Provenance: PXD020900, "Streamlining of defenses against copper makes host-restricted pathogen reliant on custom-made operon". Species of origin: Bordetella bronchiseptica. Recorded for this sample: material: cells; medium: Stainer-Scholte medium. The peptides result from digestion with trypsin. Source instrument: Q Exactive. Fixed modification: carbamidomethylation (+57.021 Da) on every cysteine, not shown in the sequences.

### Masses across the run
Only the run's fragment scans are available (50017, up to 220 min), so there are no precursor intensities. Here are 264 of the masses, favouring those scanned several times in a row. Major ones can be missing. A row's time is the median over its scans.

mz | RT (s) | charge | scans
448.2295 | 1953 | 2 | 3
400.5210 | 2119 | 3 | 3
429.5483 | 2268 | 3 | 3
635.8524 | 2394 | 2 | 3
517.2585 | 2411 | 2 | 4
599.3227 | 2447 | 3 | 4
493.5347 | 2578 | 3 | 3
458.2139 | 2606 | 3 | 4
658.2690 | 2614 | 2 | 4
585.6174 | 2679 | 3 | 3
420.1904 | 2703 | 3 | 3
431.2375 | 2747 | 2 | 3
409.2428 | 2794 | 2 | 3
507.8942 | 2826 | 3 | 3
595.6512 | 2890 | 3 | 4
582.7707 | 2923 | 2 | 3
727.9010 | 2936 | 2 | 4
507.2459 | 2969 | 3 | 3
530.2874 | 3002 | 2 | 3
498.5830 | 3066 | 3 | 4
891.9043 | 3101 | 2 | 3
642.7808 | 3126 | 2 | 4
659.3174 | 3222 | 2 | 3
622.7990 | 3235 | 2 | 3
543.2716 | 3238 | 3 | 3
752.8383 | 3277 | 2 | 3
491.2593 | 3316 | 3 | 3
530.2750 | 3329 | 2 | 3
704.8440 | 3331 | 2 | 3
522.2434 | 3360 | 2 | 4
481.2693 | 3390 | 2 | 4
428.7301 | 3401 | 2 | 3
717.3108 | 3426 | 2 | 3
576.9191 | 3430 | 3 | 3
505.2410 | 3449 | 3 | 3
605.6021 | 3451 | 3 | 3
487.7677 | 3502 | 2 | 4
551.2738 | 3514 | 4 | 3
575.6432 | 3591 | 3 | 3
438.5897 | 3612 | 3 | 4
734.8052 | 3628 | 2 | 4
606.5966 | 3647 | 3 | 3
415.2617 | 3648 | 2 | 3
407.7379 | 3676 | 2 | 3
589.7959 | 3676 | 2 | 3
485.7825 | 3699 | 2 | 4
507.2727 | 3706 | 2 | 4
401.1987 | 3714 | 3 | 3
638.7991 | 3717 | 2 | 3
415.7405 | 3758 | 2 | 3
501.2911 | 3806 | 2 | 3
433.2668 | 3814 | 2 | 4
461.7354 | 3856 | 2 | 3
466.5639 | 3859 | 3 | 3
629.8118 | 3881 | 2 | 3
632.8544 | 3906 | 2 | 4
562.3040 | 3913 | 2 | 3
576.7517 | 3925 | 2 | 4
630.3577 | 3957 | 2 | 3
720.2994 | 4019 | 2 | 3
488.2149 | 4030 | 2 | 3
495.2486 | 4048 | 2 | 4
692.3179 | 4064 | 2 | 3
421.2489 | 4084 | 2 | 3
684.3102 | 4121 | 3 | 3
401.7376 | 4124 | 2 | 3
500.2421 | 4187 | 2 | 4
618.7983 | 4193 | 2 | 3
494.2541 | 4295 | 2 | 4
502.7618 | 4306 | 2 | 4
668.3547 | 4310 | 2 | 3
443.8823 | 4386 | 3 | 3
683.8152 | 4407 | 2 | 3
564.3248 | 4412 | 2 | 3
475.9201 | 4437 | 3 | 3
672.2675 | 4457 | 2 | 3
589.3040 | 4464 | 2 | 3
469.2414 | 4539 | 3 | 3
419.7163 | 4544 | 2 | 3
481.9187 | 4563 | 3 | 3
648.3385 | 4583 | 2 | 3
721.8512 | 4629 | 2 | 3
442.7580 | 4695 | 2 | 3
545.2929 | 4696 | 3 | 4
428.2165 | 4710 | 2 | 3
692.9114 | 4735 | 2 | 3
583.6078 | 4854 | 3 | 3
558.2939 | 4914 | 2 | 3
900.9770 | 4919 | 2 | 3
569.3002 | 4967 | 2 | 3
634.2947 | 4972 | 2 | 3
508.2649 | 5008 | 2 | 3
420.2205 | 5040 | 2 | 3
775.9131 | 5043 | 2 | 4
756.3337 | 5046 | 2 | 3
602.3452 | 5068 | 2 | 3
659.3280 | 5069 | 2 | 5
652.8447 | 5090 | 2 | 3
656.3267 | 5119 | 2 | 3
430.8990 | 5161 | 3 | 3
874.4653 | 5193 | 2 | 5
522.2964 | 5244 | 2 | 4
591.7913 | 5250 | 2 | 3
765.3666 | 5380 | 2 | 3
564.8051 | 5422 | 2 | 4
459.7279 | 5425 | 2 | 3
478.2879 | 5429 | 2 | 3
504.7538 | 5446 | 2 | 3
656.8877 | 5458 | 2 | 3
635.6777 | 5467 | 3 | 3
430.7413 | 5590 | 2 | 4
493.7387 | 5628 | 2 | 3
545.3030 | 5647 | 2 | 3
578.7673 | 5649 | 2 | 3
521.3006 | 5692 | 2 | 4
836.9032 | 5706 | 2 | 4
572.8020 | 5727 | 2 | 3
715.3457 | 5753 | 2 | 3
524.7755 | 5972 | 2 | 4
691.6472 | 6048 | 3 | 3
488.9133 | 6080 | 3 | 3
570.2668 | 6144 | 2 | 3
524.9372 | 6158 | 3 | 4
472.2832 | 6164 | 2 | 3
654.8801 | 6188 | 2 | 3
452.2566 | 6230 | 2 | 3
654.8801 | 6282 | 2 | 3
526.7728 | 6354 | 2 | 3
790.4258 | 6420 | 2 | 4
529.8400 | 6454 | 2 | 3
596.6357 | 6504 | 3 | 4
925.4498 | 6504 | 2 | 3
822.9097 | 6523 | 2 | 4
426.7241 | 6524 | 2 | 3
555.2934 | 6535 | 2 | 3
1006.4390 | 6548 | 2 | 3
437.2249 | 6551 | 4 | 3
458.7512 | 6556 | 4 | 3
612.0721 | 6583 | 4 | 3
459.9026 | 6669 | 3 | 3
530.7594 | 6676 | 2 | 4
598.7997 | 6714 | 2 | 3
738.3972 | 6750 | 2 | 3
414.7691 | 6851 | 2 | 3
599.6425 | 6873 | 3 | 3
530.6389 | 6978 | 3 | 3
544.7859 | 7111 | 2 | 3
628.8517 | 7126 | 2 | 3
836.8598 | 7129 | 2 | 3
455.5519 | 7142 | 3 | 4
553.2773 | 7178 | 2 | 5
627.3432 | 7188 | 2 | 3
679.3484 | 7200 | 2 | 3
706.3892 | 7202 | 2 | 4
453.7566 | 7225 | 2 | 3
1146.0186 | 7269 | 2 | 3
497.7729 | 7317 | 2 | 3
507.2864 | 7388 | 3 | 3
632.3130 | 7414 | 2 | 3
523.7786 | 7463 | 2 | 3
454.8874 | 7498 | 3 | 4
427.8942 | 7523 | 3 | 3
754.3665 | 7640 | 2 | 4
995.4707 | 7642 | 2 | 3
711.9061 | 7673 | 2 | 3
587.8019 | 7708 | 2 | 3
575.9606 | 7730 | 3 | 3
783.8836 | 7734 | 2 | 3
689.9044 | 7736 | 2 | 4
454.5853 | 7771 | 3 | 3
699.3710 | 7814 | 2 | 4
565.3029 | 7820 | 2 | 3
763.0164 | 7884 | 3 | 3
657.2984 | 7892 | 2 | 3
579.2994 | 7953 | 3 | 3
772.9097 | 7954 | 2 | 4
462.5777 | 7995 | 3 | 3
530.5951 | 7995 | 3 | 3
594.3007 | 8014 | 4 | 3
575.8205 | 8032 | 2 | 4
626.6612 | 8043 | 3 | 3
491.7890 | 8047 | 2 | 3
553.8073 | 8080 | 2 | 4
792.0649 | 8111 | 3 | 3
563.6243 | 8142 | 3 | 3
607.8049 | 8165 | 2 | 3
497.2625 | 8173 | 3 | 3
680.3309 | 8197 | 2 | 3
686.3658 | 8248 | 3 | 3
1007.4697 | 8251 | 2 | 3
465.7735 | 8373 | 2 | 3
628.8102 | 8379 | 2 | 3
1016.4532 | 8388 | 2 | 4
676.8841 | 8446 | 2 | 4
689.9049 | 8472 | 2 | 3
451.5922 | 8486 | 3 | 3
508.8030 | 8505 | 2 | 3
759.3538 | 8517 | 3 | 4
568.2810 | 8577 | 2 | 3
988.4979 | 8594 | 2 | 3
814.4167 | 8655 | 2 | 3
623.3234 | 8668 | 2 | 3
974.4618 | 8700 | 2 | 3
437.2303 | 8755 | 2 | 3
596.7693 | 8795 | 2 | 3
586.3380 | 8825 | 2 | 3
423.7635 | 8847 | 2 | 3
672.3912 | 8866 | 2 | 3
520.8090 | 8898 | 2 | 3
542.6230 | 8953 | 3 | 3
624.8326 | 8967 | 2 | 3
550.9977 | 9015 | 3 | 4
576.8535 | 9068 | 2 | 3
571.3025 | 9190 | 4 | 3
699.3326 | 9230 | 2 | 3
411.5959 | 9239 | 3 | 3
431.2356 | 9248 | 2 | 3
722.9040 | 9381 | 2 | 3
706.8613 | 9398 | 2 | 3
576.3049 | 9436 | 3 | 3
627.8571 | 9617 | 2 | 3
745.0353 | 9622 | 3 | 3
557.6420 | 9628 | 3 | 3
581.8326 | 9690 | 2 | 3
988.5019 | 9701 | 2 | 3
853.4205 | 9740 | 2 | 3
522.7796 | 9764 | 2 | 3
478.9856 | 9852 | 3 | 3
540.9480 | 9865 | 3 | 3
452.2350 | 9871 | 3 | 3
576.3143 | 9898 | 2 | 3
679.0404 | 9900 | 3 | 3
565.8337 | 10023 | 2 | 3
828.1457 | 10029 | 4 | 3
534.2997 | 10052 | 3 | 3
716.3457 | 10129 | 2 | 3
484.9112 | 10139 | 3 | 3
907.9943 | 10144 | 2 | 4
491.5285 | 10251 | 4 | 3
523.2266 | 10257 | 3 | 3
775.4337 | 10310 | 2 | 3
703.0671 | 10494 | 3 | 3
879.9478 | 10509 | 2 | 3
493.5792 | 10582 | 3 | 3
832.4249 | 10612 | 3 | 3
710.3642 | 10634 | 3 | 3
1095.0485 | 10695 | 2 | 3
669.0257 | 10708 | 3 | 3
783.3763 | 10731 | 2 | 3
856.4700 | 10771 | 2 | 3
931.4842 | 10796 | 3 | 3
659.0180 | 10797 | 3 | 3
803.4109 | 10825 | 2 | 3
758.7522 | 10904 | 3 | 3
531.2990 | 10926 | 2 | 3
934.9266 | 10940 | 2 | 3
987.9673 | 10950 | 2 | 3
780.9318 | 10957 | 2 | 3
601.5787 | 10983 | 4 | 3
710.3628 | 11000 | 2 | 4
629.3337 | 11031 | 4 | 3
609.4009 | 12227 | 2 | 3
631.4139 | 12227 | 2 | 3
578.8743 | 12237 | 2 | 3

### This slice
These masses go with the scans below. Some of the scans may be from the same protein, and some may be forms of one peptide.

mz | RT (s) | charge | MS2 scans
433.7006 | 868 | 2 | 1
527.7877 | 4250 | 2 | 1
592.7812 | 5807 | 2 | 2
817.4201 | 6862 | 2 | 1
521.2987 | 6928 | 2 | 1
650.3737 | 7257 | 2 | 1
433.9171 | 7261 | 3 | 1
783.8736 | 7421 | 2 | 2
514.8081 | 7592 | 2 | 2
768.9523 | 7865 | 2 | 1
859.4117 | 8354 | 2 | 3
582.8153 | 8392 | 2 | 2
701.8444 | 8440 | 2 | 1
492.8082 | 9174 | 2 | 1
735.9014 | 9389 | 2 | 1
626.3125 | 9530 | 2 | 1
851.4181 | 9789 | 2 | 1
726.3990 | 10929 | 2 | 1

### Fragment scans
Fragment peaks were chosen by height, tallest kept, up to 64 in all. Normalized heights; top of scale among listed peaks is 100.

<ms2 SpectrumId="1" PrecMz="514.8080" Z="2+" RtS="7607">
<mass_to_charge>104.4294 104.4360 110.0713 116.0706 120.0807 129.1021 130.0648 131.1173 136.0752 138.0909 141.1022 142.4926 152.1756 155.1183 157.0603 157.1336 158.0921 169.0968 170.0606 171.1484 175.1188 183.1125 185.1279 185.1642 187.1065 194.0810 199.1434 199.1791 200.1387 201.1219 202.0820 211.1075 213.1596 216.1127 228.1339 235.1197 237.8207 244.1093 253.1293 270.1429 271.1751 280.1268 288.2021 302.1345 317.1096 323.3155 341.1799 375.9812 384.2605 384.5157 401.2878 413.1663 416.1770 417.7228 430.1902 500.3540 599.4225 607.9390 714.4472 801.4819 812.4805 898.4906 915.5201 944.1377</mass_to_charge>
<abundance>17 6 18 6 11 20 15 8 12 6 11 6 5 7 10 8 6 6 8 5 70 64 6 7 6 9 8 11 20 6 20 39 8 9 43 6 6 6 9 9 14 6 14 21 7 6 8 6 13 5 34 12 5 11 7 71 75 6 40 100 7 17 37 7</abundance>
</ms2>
Possible identities:
- LNSDVVLIR [near certain]
Source protein: Octaprenyl-diphosphate synthase (ispB, A0ABR4R8G1)
What each peak is: {"158.0921": "y1-NH3", "171.1484": "internal VV-CO", "175.1188": "y1", "185.1642": "internal VL-CO", "199.1434": "internal VV", "200.1387": "a2", "202.0820": "internal NS", "211.1075": "b2-NH3", "213.1596": "internal VL", "228.1339": "b2", "271.1751": "y2-NH3", "288.2021": "y2", "302.1345": "internal SDV", "317.1096": "internal NSD", "384.2605": "y3-NH3", "401.2878": "y3", "413.1663": "b4-NH3", "416.1770": "internal NSDV", "430.1902": "b4", "500.3540": "y4", "599.4225": "y5", "714.4472": "y6", "801.4819": "y7", "898.4906": "y8-NH3", "915.5201": "y8"}

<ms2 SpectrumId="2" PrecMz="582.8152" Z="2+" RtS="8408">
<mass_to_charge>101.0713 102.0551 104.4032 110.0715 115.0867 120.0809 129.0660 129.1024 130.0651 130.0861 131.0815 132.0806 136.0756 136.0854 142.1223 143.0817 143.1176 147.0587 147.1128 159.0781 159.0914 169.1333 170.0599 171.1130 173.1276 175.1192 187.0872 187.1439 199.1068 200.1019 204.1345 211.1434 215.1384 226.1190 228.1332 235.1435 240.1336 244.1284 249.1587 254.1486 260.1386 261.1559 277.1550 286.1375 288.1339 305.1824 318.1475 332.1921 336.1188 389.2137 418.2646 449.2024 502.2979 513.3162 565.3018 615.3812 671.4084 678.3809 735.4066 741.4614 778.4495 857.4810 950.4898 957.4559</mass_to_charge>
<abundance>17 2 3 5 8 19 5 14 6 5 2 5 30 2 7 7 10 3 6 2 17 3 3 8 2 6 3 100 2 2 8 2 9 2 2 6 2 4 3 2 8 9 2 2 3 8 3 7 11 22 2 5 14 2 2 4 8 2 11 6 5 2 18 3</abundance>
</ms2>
Possible identities:
- TIGDYIIGAGGK [near certain]
Source protein: Octaprenyl-diphosphate synthase (ispB, A0ABR4R8G1)
What each peak is: {"101.0713": "internal GA-CO", "129.0660": "internal GA", "129.1024": "y1-H2O", "130.0861": "y1-NH3", "136.0756": "Y immonium", "143.1176": "internal IG-CO", "147.1128": "y1", "171.1130": "internal IG", "187.1439": "a2", "204.1345": "y2", "215.1384": "b2", "244.1284": "y3-NH3", "249.1587": "internal YI-CO", "254.1486": "b3-H2O", "261.1559": "y3", "277.1550": "internal YI", "286.1375": "internal IGD", "332.1921": "y4", "336.1188": "internal GDY", "389.2137": "y5", "449.2024": "internal IGDY", "502.2979": "y6", "615.3812": "y7", "778.4495": "y8", "950.4898": "y10"}

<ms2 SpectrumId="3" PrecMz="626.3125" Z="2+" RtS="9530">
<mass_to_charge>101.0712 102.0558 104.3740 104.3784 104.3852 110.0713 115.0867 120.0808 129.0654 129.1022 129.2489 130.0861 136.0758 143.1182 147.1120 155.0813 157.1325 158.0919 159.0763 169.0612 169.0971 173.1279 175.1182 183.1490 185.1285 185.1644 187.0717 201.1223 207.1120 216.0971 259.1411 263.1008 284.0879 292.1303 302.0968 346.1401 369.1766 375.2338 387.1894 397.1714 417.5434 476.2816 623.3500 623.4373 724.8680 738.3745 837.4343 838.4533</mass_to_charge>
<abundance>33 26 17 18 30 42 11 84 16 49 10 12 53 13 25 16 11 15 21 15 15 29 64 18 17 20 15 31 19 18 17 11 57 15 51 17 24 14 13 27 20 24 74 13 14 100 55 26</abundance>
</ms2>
Possible identities:
- EGDLVDFTVTR [near certain]
Source protein: Exported protein (BB3189, A0A0H3LP43)
What each peak is: {"102.0558": "a1", "120.0808": "F immonium", "158.0919": "y1-NH3", "159.0763": "a2", "169.0612": "b2-H2O", "173.1279": "internal TV-CO", "175.1182": "y1", "187.0717": "b2", "201.1223": "internal TV", "259.1411": "y2-NH3", "263.1008": "internal DF", "284.0879": "b3-H2O", "302.0968": "b3", "375.2338": "y3", "397.1714": "b4-H2O", "476.2816": "y4", "623.3500": "y5", "738.3745": "y6"}

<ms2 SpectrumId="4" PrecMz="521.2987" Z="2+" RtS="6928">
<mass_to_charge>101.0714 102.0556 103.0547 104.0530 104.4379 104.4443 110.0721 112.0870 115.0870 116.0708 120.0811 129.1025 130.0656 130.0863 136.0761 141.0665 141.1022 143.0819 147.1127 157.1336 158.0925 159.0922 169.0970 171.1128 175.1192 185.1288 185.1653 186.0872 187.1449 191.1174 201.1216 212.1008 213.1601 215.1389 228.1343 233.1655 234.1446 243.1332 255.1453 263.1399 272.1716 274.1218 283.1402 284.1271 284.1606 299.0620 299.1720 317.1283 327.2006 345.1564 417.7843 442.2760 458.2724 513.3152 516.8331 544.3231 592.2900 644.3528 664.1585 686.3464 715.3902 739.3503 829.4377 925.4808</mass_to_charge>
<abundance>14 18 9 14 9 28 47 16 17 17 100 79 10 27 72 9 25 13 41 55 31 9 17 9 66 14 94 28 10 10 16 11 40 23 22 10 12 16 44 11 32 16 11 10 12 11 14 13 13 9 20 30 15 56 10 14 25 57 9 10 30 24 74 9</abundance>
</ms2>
Possible identities:
- VLNAMAAVPR [near certain]
Source protein: Protein-L-isoaspartate O-methyltransferase (pcm, Q7WI37)
What each peak is: {"104.0530": "M immonium", "112.0870": "R-NH3 immonium", "158.0925": "y1-NH3", "175.1192": "y1", "185.1653": "a2", "213.1601": "b2", "255.1453": "y2-NH3", "272.1716": "y2", "274.1218": "internal AMA", "299.1720": "internal LNA", "317.1283": "internal NAM", "327.2006": "b3", "345.1564": "internal AMAA", "442.2760": "y4", "513.3152": "y5", "644.3528": "y6", "715.3902": "y7", "829.4377": "y8", "925.4808": "y9-NH3"}

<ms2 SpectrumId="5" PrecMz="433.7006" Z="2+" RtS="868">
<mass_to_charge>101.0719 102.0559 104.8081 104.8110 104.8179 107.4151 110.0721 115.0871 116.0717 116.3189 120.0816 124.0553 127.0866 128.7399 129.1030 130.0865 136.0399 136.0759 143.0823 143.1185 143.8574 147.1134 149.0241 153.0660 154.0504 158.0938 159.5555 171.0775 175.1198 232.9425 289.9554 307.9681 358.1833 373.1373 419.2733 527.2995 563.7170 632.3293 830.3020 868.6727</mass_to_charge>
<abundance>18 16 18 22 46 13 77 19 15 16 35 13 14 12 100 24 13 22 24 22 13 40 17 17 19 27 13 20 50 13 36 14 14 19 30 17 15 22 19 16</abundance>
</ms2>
Possible identities: unidentified

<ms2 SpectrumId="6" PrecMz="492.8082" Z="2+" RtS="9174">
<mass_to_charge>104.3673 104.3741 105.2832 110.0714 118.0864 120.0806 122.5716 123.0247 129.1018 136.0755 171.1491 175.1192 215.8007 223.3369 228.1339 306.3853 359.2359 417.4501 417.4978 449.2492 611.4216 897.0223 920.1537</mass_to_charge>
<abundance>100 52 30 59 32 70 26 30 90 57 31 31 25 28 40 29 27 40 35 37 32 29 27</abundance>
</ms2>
Possible identities: no peptide assigned

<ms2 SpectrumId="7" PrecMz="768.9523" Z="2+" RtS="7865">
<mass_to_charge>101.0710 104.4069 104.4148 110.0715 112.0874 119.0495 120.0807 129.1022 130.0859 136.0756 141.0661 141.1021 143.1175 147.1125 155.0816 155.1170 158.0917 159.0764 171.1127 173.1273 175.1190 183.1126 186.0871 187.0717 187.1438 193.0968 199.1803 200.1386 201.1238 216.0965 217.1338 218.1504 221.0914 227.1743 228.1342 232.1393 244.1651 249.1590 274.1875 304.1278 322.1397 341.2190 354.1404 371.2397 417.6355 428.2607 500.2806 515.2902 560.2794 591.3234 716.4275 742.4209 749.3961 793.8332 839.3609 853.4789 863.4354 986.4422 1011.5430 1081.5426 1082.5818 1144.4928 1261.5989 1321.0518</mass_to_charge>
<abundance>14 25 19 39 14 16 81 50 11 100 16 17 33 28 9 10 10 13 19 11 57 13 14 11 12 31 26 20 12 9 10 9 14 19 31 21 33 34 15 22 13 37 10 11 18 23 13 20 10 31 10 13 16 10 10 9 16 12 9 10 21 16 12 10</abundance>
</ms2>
Possible identities: unassigned

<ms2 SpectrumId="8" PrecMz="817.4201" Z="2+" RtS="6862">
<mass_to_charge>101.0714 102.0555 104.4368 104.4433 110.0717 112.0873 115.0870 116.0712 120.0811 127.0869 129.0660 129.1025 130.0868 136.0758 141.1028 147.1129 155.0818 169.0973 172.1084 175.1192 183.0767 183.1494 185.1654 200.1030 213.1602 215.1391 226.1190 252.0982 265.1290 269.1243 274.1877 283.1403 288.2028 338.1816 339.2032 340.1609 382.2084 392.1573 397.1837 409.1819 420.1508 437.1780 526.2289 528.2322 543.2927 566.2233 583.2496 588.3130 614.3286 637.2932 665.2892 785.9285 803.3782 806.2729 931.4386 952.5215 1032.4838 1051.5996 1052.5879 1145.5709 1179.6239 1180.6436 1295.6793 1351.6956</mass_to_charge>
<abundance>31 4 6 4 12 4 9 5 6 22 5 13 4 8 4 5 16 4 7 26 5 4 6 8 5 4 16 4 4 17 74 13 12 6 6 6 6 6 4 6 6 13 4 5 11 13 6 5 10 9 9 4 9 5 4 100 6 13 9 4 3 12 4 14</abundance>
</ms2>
Possible identities:
- GPQGNEVPLQAGPDVR [near certain]
Source protein: Exported protein (BB3189, A0A0H3LP43)
What each peak is: {"101.0714": "Q immonium", "102.0555": "E immonium", "112.0873": "R-NH3 immonium", "127.0869": "a2", "129.0660": "internal AG", "155.0818": "b2", "172.1084": "internal QA-CO", "175.1192": "y1", "200.1030": "internal QA", "226.1190": "internal PQ", "265.1290": "b3-H2O", "274.1877": "y2", "283.1403": "b3", "339.2032": "internal PLQ", "340.1609": "b4", "397.1837": "internal PQGN", "437.1780": "b5-NH3", "526.2289": "internal PQGNE", "543.2927": "y5", "566.2233": "b6-NH3", "583.2496": "b6", "614.3286": "y6", "665.2892": "b7-NH3", "952.5215": "y9", "1051.5996": "y10", "1180.6436": "y11", "1351.6956": "y13"}

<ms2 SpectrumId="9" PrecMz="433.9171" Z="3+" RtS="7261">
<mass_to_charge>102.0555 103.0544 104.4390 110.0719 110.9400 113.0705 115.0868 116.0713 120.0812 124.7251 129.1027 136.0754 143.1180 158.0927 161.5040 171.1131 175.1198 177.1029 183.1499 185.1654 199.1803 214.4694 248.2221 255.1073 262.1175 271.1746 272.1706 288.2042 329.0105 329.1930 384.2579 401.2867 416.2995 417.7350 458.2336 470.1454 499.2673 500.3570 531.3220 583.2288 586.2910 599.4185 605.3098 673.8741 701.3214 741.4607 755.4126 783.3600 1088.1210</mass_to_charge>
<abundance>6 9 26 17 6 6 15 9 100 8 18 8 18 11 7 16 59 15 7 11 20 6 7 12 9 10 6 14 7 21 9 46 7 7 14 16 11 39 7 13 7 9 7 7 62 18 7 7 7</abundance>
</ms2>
Compared with scan 1, the neutral mass is about 271.13 Da heavier. Recurring here: scan 1's y1, y2, y3, y4 and y5. Shifted by that mass: scan 1's b2 to 499.2673 (b4 here), b4 to 701.3214 (b6 here).
Possible identities:
- DRLNSDVVLIR [near certain]
Source protein: Octaprenyl-diphosphate synthase (ispB, A0ABR4R8G1)
What each peak is: {"158.0927": "y1-NH3", "175.1198": "y1", "255.1073": "b2-NH3", "271.1746": "y2-NH3", "288.2042": "y2", "384.2579": "y3-NH3", "401.2867": "y3", "499.2673": "b4", "500.3570": "y4", "586.2910": "b5", "599.4185": "y5", "701.3214": "b6", "783.3600": "b7-NH3"}
Probably mixed in: DCHGLLFEGPR, 3+, precursor 434.21. Ions: y2 272.1706, y3 329.1930, y4 458.2336, b4 470.1454, b5 583.2288, y5 605.3098

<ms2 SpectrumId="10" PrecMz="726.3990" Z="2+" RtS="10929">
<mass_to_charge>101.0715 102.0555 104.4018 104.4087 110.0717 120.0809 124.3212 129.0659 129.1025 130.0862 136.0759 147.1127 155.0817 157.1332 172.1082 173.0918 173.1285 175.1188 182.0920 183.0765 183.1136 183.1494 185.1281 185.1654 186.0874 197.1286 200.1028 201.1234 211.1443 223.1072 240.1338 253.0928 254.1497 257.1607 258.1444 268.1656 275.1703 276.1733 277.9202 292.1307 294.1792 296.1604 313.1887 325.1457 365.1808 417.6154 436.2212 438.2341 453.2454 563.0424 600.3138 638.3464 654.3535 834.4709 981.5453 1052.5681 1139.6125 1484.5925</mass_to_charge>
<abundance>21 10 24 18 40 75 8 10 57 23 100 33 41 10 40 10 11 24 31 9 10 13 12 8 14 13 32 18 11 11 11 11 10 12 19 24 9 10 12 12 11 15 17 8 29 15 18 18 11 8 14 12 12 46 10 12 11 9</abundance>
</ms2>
Possible identities:
- QALSAFPVSLYQK [near certain]
Source protein: Octaprenyl-diphosphate synthase (ispB, A0ABR4R8G1)
What each peak is: {"101.0715": "a1", "120.0809": "F immonium", "129.1025": "y1-H2O", "130.0862": "y1-NH3", "136.0759": "Y immonium", "147.1127": "y1", "157.1332": "internal AL-CO", "172.1082": "a2", "173.1285": "internal LS-CO", "182.0920": "b2-H2O", "183.0765": "b2-NH3", "183.1136": "internal LS-H2O", "185.1281": "internal AL", "197.1286": "internal PV", "200.1028": "b2", "201.1234": "internal LS", "257.1607": "y2-H2O", "258.1444": "y2-NH3", "275.1703": "y2", "292.1307": "internal YQ", "296.1604": "b3-NH3", "313.1887": "b3", "438.2341": "y3", "453.2454": "b5-H2O", "600.3138": "b6-H2O", "638.3464": "y5", "834.4709": "y7", "981.5453": "y8", "1052.5681": "y9", "1139.6125": "y10"}

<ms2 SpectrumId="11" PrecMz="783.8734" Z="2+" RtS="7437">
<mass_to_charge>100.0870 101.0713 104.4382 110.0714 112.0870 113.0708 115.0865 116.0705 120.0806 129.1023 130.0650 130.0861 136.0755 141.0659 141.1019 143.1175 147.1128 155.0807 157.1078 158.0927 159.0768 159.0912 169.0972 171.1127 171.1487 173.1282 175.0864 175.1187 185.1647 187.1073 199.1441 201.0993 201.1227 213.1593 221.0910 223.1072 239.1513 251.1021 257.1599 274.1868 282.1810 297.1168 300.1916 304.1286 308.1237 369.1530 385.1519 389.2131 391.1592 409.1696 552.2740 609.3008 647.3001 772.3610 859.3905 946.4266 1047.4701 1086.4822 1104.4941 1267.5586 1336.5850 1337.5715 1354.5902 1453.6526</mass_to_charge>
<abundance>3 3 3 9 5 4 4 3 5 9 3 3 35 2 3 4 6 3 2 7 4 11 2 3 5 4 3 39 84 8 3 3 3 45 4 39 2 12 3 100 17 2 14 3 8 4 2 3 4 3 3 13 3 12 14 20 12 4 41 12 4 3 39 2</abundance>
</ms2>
Possible identities:
- IVSYGTSSYGYDVR [near certain]
Source protein: dCTP deaminase (dcd, Q7WP40)
What each peak is: {"112.0870": "R-NH3 immonium", "136.0755": "Y immonium", "141.0659": "internal GT-H2O", "157.1078": "y1-H2O", "158.0927": "y1-NH3", "159.0768": "internal GT", "169.0972": "internal VS-H2O", "175.1187": "y1", "185.1647": "a2", "187.1073": "internal VS", "213.1593": "b2", "221.0910": "internal YG", "223.1072": "internal SY-CO", "251.1021": "internal SY", "257.1599": "y2-NH3", "274.1868": "y2", "282.1810": "b3-H2O", "300.1916": "b3", "308.1237": "internal SYG", "389.2131": "y3", "409.1696": "internal SYGT", "552.2740": "y4", "609.3008": "y5", "772.3610": "y6", "859.3905": "y7", "946.4266": "y8", "1047.4701": "y9", "1086.4822": "y10-H2O", "1104.4941": "y10", "1267.5586": "y11", "1336.5850": "y12-H2O", "1337.5715": "y12-NH3", "1354.5902": "y12", "1453.6526": "y13"}

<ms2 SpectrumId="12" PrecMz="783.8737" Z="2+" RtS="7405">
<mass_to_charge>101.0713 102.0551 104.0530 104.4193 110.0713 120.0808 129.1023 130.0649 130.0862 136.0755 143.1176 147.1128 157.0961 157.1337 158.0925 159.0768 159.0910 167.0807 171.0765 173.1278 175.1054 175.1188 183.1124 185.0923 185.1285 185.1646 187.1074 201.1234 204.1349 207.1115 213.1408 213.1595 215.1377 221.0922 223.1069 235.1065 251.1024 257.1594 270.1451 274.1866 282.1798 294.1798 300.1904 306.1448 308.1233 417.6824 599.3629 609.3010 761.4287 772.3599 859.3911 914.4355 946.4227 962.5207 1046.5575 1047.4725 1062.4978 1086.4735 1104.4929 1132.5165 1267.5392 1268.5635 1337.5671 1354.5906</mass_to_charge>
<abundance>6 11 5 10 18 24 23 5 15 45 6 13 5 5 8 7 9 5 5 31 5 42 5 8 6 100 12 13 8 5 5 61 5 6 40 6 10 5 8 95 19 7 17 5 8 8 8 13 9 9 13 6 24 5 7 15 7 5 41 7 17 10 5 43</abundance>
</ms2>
The same precursor as scan 11. Shared peaks include that scan's y2, y5, y6, y7, y8, y9, y10 and y12.
Possible identities:
- IVSYGTSSYGYDVR [near certain]
Source protein: dCTP deaminase (dcd, Q7WP40)
What each peak is: {"136.0755": "Y immonium", "158.0925": "y1-NH3", "159.0768": "internal GT", "175.1188": "y1", "185.1646": "a2", "187.1074": "internal VS", "213.1595": "b2", "221.0922": "internal YG", "223.1069": "internal SY-CO", "251.1024": "internal SY", "257.1594": "y2-NH3", "274.1866": "y2", "282.1798": "b3-H2O", "300.1904": "b3", "308.1233": "internal SYG", "609.3010": "y5", "772.3599": "y6", "859.3911": "y7", "946.4227": "y8", "1047.4725": "y9", "1086.4735": "y10-H2O", "1104.4929": "y10", "1337.5671": "y12-NH3", "1354.5906": "y12"}

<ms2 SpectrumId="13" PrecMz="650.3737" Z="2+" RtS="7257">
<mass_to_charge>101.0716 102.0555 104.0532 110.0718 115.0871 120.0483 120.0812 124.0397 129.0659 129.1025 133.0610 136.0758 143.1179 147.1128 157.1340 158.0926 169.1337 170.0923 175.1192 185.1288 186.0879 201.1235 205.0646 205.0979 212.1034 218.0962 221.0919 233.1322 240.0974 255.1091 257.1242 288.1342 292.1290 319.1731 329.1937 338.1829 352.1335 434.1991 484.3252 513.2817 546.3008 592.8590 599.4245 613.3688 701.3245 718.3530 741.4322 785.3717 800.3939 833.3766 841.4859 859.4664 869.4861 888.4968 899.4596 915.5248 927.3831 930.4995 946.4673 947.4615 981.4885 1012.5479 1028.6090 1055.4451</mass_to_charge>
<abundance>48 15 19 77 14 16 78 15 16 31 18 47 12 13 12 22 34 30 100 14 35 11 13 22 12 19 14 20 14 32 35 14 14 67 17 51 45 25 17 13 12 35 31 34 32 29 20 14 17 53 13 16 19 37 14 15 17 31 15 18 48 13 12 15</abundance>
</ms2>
Same neutral mass as scan 9, at another charge and at about the same time. Shared peaks include that scan's b6, y1 and y5.
Possible identities:
- DRLNSDVVLIR [near certain]
Source protein: Octaprenyl-diphosphate synthase (ispB, A0ABR4R8G1)
What each peak is: {"158.0926": "y1-NH3", "175.1192": "y1", "255.1091": "b2-NH3", "592.8590": "y10++", "599.4245": "y5", "701.3245": "b6", "800.3939": "b7", "899.4596": "b8", "915.5248": "y8", "1012.5479": "b9", "1028.6090": "y9"}
Probably mixed in: GQALAAELAATGAR, 2+, precursor 650.35. Ions: b2 186.0879, b3 257.1242, y6 546.3008, y9 859.4664, y10 930.4995

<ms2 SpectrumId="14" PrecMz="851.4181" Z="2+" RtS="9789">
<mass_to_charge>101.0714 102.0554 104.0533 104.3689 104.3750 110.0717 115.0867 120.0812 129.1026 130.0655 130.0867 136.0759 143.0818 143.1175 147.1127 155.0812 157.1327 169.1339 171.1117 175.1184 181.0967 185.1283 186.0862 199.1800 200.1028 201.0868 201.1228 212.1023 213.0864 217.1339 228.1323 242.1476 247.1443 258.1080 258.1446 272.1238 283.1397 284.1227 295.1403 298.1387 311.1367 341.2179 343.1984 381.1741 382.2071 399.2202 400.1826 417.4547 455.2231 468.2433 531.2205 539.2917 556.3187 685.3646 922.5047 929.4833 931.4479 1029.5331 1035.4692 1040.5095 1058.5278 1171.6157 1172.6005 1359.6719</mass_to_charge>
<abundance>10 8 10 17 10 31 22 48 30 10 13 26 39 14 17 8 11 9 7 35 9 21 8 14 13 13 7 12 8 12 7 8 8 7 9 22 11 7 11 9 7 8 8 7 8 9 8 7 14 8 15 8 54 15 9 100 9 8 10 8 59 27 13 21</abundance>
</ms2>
Possible identities:
- AAEAGMIEPFEPGQVR [near certain]
Source protein: dCTP deaminase (dcd, Q7WP40)
What each peak is: {"101.0714": "Q immonium", "102.0554": "E immonium", "104.0533": "M immonium", "115.0867": "a2", "120.0812": "F immonium", "143.0818": "b2", "155.0812": "internal PG", "175.1184": "y1", "186.0862": "internal GQ", "201.0868": "internal AE", "228.1323": "internal QV", "258.1080": "internal EAG", "272.1238": "b3", "283.1397": "internal PGQ", "284.1227": "internal EPG", "382.2071": "internal PGQV", "400.1826": "b5", "531.2205": "b6", "539.2917": "y5-NH3", "556.3187": "y5", "685.3646": "y6", "929.4833": "y8", "1040.5095": "y9-H2O", "1058.5278": "y9", "1171.6157": "y10", "1359.6719": "y12"}

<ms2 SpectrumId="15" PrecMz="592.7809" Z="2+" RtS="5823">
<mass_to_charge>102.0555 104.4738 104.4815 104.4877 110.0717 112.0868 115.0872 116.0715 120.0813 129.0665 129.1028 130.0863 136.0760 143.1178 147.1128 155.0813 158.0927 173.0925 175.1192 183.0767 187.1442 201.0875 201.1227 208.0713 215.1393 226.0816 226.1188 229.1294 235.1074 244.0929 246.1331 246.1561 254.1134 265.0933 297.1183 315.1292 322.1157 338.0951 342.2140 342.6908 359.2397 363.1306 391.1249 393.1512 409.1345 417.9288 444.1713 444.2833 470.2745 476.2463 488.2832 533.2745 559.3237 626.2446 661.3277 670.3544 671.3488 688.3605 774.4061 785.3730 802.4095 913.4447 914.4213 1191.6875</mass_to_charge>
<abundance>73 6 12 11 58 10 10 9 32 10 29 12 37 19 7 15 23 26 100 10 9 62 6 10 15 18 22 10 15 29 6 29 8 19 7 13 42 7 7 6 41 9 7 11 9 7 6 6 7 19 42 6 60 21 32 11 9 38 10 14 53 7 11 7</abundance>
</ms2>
Possible identities:
- [Gln->pyro-Glu]-QAAENEAELAR [near certain]
Source protein: Octaprenyl-diphosphate synthase (ispB, A0ABR4R8G1)
What each peak is: {"102.0555": "E immonium", "112.0868": "R-NH3 immonium", "155.0813": "a2", "158.0927": "y1-NH3", "173.0925": "internal AE-CO", "175.1192": "y1", "183.0767": "b2", "201.0875": "internal AE", "226.0816": "internal EN-H2O", "226.1188": "a3", "229.1294": "y2-NH3", "244.0929": "internal EN", "246.1561": "y2", "254.1134": "b3", "297.1183": "internal AEN-H2O", "315.1292": "internal AEN", "342.2140": "y3-NH3", "359.2397": "y3", "444.1713": "internal AENE", "470.2745": "y4-H2O", "488.2832": "y4", "559.3237": "y5", "626.2446": "b6", "670.3544": "y6-H2O", "688.3605": "y6", "785.3730": "y7-NH3", "802.4095": "y7", "913.4447": "y8-H2O", "914.4213": "y8-NH3"}

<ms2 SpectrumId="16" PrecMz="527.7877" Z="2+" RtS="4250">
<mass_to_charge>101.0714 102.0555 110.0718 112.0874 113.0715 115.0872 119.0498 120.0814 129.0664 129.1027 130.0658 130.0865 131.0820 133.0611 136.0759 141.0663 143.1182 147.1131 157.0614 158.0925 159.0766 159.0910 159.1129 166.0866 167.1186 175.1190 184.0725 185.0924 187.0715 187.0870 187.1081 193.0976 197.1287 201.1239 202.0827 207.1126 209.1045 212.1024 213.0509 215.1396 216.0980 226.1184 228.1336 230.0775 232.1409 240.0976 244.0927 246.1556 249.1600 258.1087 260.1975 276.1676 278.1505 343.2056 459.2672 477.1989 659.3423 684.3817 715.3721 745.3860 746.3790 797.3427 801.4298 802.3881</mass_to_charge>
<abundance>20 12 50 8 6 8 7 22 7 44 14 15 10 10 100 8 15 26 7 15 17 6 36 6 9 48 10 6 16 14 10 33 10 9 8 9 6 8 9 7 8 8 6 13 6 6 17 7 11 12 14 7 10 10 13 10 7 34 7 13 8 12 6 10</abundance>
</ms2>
Possible identities:
- EGALPQGAVGR [likely]
Source protein: Exported protein (BB3189, A0A0H3LP43), if the peptide is right
What each peak is: {"101.0714": "Q immonium", "102.0555": "a1", "112.0874": "R-NH3 immonium", "158.0925": "y1-NH3", "159.0766": "a2", "175.1190": "y1", "187.0715": "b2", "232.1409": "y2", "240.0976": "b3-H2O", "258.1087": "b3", "459.2672": "y5", "684.3817": "y7"}

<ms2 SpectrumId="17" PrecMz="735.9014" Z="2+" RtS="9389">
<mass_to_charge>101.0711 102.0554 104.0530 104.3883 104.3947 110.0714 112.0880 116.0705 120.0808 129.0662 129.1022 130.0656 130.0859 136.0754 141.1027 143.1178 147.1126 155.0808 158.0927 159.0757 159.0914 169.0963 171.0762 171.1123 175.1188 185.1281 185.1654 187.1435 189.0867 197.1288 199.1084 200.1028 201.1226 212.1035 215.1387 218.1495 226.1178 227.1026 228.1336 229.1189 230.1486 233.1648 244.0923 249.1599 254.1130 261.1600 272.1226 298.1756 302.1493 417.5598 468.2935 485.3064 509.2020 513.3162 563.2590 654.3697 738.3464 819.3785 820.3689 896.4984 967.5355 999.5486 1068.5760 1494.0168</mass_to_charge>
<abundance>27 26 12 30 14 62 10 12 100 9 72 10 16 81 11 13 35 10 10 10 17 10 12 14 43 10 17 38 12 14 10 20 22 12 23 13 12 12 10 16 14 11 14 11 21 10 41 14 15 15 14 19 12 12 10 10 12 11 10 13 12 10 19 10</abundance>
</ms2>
Possible identities:
- STTITAEIWHIAK [near certain]
Source protein: Exported protein (BB3189, A0A0H3LP43)
What each peak is: {"102.0554": "E immonium", "110.0714": "H immonium", "129.1022": "y1-H2O", "130.0859": "y1-NH3", "147.1126": "y1", "159.0914": "W immonium", "171.0762": "b2-H2O", "189.0867": "b2", "201.1226": "y2-NH3", "218.1495": "y2", "272.1226": "b3-H2O", "468.2935": "y4", "654.3697": "y5", "896.4984": "y7", "967.5355": "y8", "1068.5760": "y9"}

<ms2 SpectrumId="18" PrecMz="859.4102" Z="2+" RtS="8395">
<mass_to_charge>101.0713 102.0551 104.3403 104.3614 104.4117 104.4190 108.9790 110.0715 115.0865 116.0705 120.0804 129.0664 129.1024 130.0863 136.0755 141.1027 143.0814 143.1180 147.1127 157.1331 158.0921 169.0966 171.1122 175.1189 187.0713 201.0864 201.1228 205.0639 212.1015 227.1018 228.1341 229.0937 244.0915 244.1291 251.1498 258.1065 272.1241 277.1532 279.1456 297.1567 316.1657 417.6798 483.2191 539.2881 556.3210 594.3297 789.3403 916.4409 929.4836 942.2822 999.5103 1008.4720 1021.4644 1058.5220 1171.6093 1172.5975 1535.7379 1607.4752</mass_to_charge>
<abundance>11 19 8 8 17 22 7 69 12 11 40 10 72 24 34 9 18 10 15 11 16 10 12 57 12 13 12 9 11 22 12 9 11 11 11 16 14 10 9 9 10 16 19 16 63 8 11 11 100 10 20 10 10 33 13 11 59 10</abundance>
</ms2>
Relative to scan 14, the neutral mass is about 15.98 Da heavier. The peaks in common include scan 14's b2, b3, y1, y5, y8, y9 and y10.
Possible identities:
- AAEAGM[Oxidation]IEPFEPGQVR [very likely]
Source protein: dCTP deaminase (dcd, Q7WP40)
What each peak is: {"101.0713": "Q immonium", "102.0551": "E immonium", "115.0865": "a2", "120.0804": "F immonium", "143.0814": "b2", "158.0921": "y1-NH3", "175.1189": "y1", "244.1291": "a3", "258.1065": "internal EAG", "272.1241": "b3", "483.2191": "b6-CH4SO", "539.2881": "y5-NH3", "556.3210": "y5", "789.3403": "b8", "929.4836": "y8", "1058.5220": "y9", "1171.6093": "y10"}

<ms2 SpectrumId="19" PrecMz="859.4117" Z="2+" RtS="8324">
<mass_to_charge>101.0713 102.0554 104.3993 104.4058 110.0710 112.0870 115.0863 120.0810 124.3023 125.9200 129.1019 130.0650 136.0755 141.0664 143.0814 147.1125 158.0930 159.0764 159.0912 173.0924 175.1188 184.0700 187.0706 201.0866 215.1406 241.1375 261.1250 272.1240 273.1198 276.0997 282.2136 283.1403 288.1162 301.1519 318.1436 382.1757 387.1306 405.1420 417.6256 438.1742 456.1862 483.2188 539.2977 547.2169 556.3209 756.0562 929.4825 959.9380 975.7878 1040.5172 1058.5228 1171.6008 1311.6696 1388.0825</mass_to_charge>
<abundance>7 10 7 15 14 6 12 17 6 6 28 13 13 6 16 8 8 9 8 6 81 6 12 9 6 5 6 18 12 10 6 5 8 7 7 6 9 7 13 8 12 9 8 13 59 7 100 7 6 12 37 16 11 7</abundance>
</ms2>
Same precursor as scan 18. Shared peaks include scan 18's b2, b3, y1, y5, y8, y9 and y10.
Possible identities:
- AAEAGM[Oxidation]IEPFEPGQVR [very likely]
Source protein: dCTP deaminase (dcd, Q7WP40)
What each peak is: {"101.0713": "Q immonium", "102.0554": "E immonium", "112.0870": "R-NH3 immonium", "115.0863": "a2", "120.0810": "F immonium", "143.0814": "b2", "158.0930": "y1-NH3", "173.0924": "internal AE-CO", "175.1188": "y1", "201.0866": "internal AE", "261.1250": "internal M[Oxidation]I", "272.1240": "b3", "276.0997": "internal AGM[Oxidation]", "283.1403": "internal PGQ", "382.1757": "b5-H2O", "405.1420": "internal EAGM[Oxidation]", "483.2188": "b6-CH4SO", "539.2977": "y5-NH3", "547.2169": "b6", "556.3209": "y5", "929.4825": "y8", "1040.5172": "y9-H2O", "1058.5228": "y9", "1171.6008": "y10", "1311.6696": "y12-CH4SO"}

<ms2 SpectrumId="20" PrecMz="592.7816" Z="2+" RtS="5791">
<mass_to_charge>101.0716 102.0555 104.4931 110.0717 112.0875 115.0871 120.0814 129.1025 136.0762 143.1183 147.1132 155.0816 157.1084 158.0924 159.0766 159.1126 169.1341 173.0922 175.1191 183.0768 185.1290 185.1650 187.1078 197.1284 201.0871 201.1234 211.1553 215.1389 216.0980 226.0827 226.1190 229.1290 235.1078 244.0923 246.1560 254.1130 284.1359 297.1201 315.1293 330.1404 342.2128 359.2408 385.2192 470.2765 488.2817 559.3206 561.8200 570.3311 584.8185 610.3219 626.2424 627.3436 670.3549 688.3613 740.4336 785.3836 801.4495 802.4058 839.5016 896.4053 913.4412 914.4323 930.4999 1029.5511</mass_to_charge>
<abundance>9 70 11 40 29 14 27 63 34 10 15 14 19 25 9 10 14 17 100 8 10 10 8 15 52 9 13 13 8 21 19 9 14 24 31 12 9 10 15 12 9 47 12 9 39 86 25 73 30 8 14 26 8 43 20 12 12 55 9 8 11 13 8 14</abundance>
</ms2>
Same precursor as scan 15. The peaks in common include that scan's b6, y1, y2, y3, y4, y5, y6 and y7.
Possible identities:
- [Gln->pyro-Glu]-QAAENEAELAR [near certain]
Source protein: Octaprenyl-diphosphate synthase (ispB, A0ABR4R8G1)
What each peak is: {"101.0716": "Q immonium", "102.0555": "E immonium", "112.0875": "R-NH3 immonium", "155.0816": "a2", "157.1084": "y1-H2O", "158.0924": "y1-NH3", "175.1191": "y1", "183.0768": "b2", "226.1190": "a3", "229.1290": "y2-NH3", "246.1560": "y2", "254.1130": "b3", "297.1201": "internal AEN-H2O", "315.1293": "internal AEN", "342.2128": "y3-NH3", "359.2408": "y3", "470.2765": "y4-H2O", "488.2817": "y4", "559.3206": "y5", "626.2424": "b6", "670.3549": "y6-H2O", "688.3613": "y6", "785.3836": "y7-NH3", "802.4058": "y7", "913.4412": "y8-H2O"}

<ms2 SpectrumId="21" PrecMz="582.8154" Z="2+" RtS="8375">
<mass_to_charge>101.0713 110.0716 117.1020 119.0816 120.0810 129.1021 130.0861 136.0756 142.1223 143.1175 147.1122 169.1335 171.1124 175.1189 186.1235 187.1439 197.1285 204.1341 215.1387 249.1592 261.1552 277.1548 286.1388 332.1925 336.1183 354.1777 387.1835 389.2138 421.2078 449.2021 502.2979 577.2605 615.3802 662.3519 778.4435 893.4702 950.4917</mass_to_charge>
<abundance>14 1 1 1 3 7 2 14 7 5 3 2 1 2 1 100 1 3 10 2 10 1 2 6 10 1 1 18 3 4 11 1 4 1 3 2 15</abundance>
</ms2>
Same precursor as scan 2. The peaks in common include scan 2's y2, y3, y4, y5, y6, y7, y8 and y10.
Possible identities:
- TIGDYIIGAGGK [near certain]
Source protein: Octaprenyl-diphosphate synthase (ispB, A0ABR4R8G1)
What each peak is: {"129.1021": "y1-H2O", "130.0861": "y1-NH3", "136.0756": "Y immonium", "143.1175": "internal IG-CO", "147.1122": "y1", "171.1124": "internal IG", "186.1235": "y2-H2O", "187.1439": "a2", "197.1285": "b2-H2O", "204.1341": "y2", "215.1387": "b2", "249.1592": "internal YI-CO", "261.1552": "y3", "277.1548": "internal YI", "286.1388": "internal IGD", "332.1925": "y4", "336.1183": "internal GDY", "387.1835": "b4", "389.2138": "y5", "449.2021": "internal IGDY", "502.2979": "y6", "615.3802": "y7", "778.4435": "y8", "893.4702": "y9", "950.4917": "y10"}

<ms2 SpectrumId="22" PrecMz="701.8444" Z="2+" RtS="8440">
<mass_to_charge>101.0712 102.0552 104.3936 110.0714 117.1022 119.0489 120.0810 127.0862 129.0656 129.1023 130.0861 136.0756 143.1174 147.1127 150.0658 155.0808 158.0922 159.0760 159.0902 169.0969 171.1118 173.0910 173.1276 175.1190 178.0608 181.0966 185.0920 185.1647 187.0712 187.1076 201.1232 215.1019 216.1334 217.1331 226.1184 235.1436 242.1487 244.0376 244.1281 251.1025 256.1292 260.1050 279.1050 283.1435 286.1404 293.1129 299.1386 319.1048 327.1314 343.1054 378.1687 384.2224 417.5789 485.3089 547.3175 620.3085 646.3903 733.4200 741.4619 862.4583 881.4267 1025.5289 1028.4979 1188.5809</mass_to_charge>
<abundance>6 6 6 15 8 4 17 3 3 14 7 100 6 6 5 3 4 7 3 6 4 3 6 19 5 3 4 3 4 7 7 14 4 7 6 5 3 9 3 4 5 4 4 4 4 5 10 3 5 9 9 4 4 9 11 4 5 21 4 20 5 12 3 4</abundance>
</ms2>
Possible identities:
- VDYYESVSIATR [near certain]
Source protein: Exported protein (BB3189, A0A0H3LP43)
What each peak is: {"102.0552": "E immonium", "136.0756": "Y immonium", "155.0808": "internal AT-H2O", "158.0922": "y1-NH3", "173.0910": "internal AT", "173.1276": "internal SI-CO", "175.1190": "y1", "187.1076": "a2", "201.1232": "internal SI", "215.1019": "b2", "293.1129": "internal YE", "299.1386": "internal YY-CO", "327.1314": "internal YY", "378.1687": "b3", "547.3175": "y5", "646.3903": "y6", "733.4200": "y7", "862.4583": "y8", "1025.5289": "y9", "1188.5809": "y10"}

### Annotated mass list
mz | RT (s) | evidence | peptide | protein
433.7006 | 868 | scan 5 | unassigned | -
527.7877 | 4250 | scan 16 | EGALPQGAVGR (uncertain) | Exported protein (A0A0H3LP43), if the peptide is right
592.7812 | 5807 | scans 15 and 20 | [Gln->pyro-Glu]-QAAENEAELAR | ispB
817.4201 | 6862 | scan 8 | GPQGNEVPLQAGPDVR | Exported protein (A0A0H3LP43)
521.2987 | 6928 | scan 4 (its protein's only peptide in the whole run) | VLNAMAAVPR | pcm (rests on one peptide)
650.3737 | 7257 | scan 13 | DRLNSDVVLIR | ispB
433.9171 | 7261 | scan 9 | DRLNSDVVLIR | ispB
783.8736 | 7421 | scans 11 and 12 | IVSYGTSSYGYDVR | dcd
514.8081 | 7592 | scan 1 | LNSDVVLIR | ispB
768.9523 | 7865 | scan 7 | unassigned | -
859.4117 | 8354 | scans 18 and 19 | AAEAGM[Oxidation]IEPFEPGQVR | dcd
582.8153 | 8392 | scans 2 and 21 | TIGDYIIGAGGK | ispB
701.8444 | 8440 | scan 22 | VDYYESVSIATR | Exported protein (A0A0H3LP43)
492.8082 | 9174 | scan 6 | unassigned | -
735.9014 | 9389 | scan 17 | STTITAEIWHIAK | Exported protein (A0A0H3LP43)
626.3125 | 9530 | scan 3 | EGDLVDFTVTR | Exported protein (A0A0H3LP43)
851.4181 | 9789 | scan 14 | AAEAGMIEPFEPGQVR | dcd
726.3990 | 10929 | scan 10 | QALSAFPVSLYQK | ispB

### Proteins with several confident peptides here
- Scans 1, 2, 9, 10, 13, 15, 20 and 21: 5 peptides of Octaprenyl-diphosphate synthase (ispB, A0ABR4R8G1). These scans cover residues 23-45 and 284-307 of its 321 residues.
- Scans 3, 8, 17 and 22: 4 peptides of Exported protein (BB3189, A0A0H3LP43). These scans cover residues 59-74, 87-98, 129-141 and 174-184 of its 193 residues. Scan 16 may belong here too.
- Scans 11, 12, 14, 18 and 19: 2 peptides of dCTP deaminase (dcd, Q7WP40). These scans cover residues 12-27 and 34-47 of its 187 residues.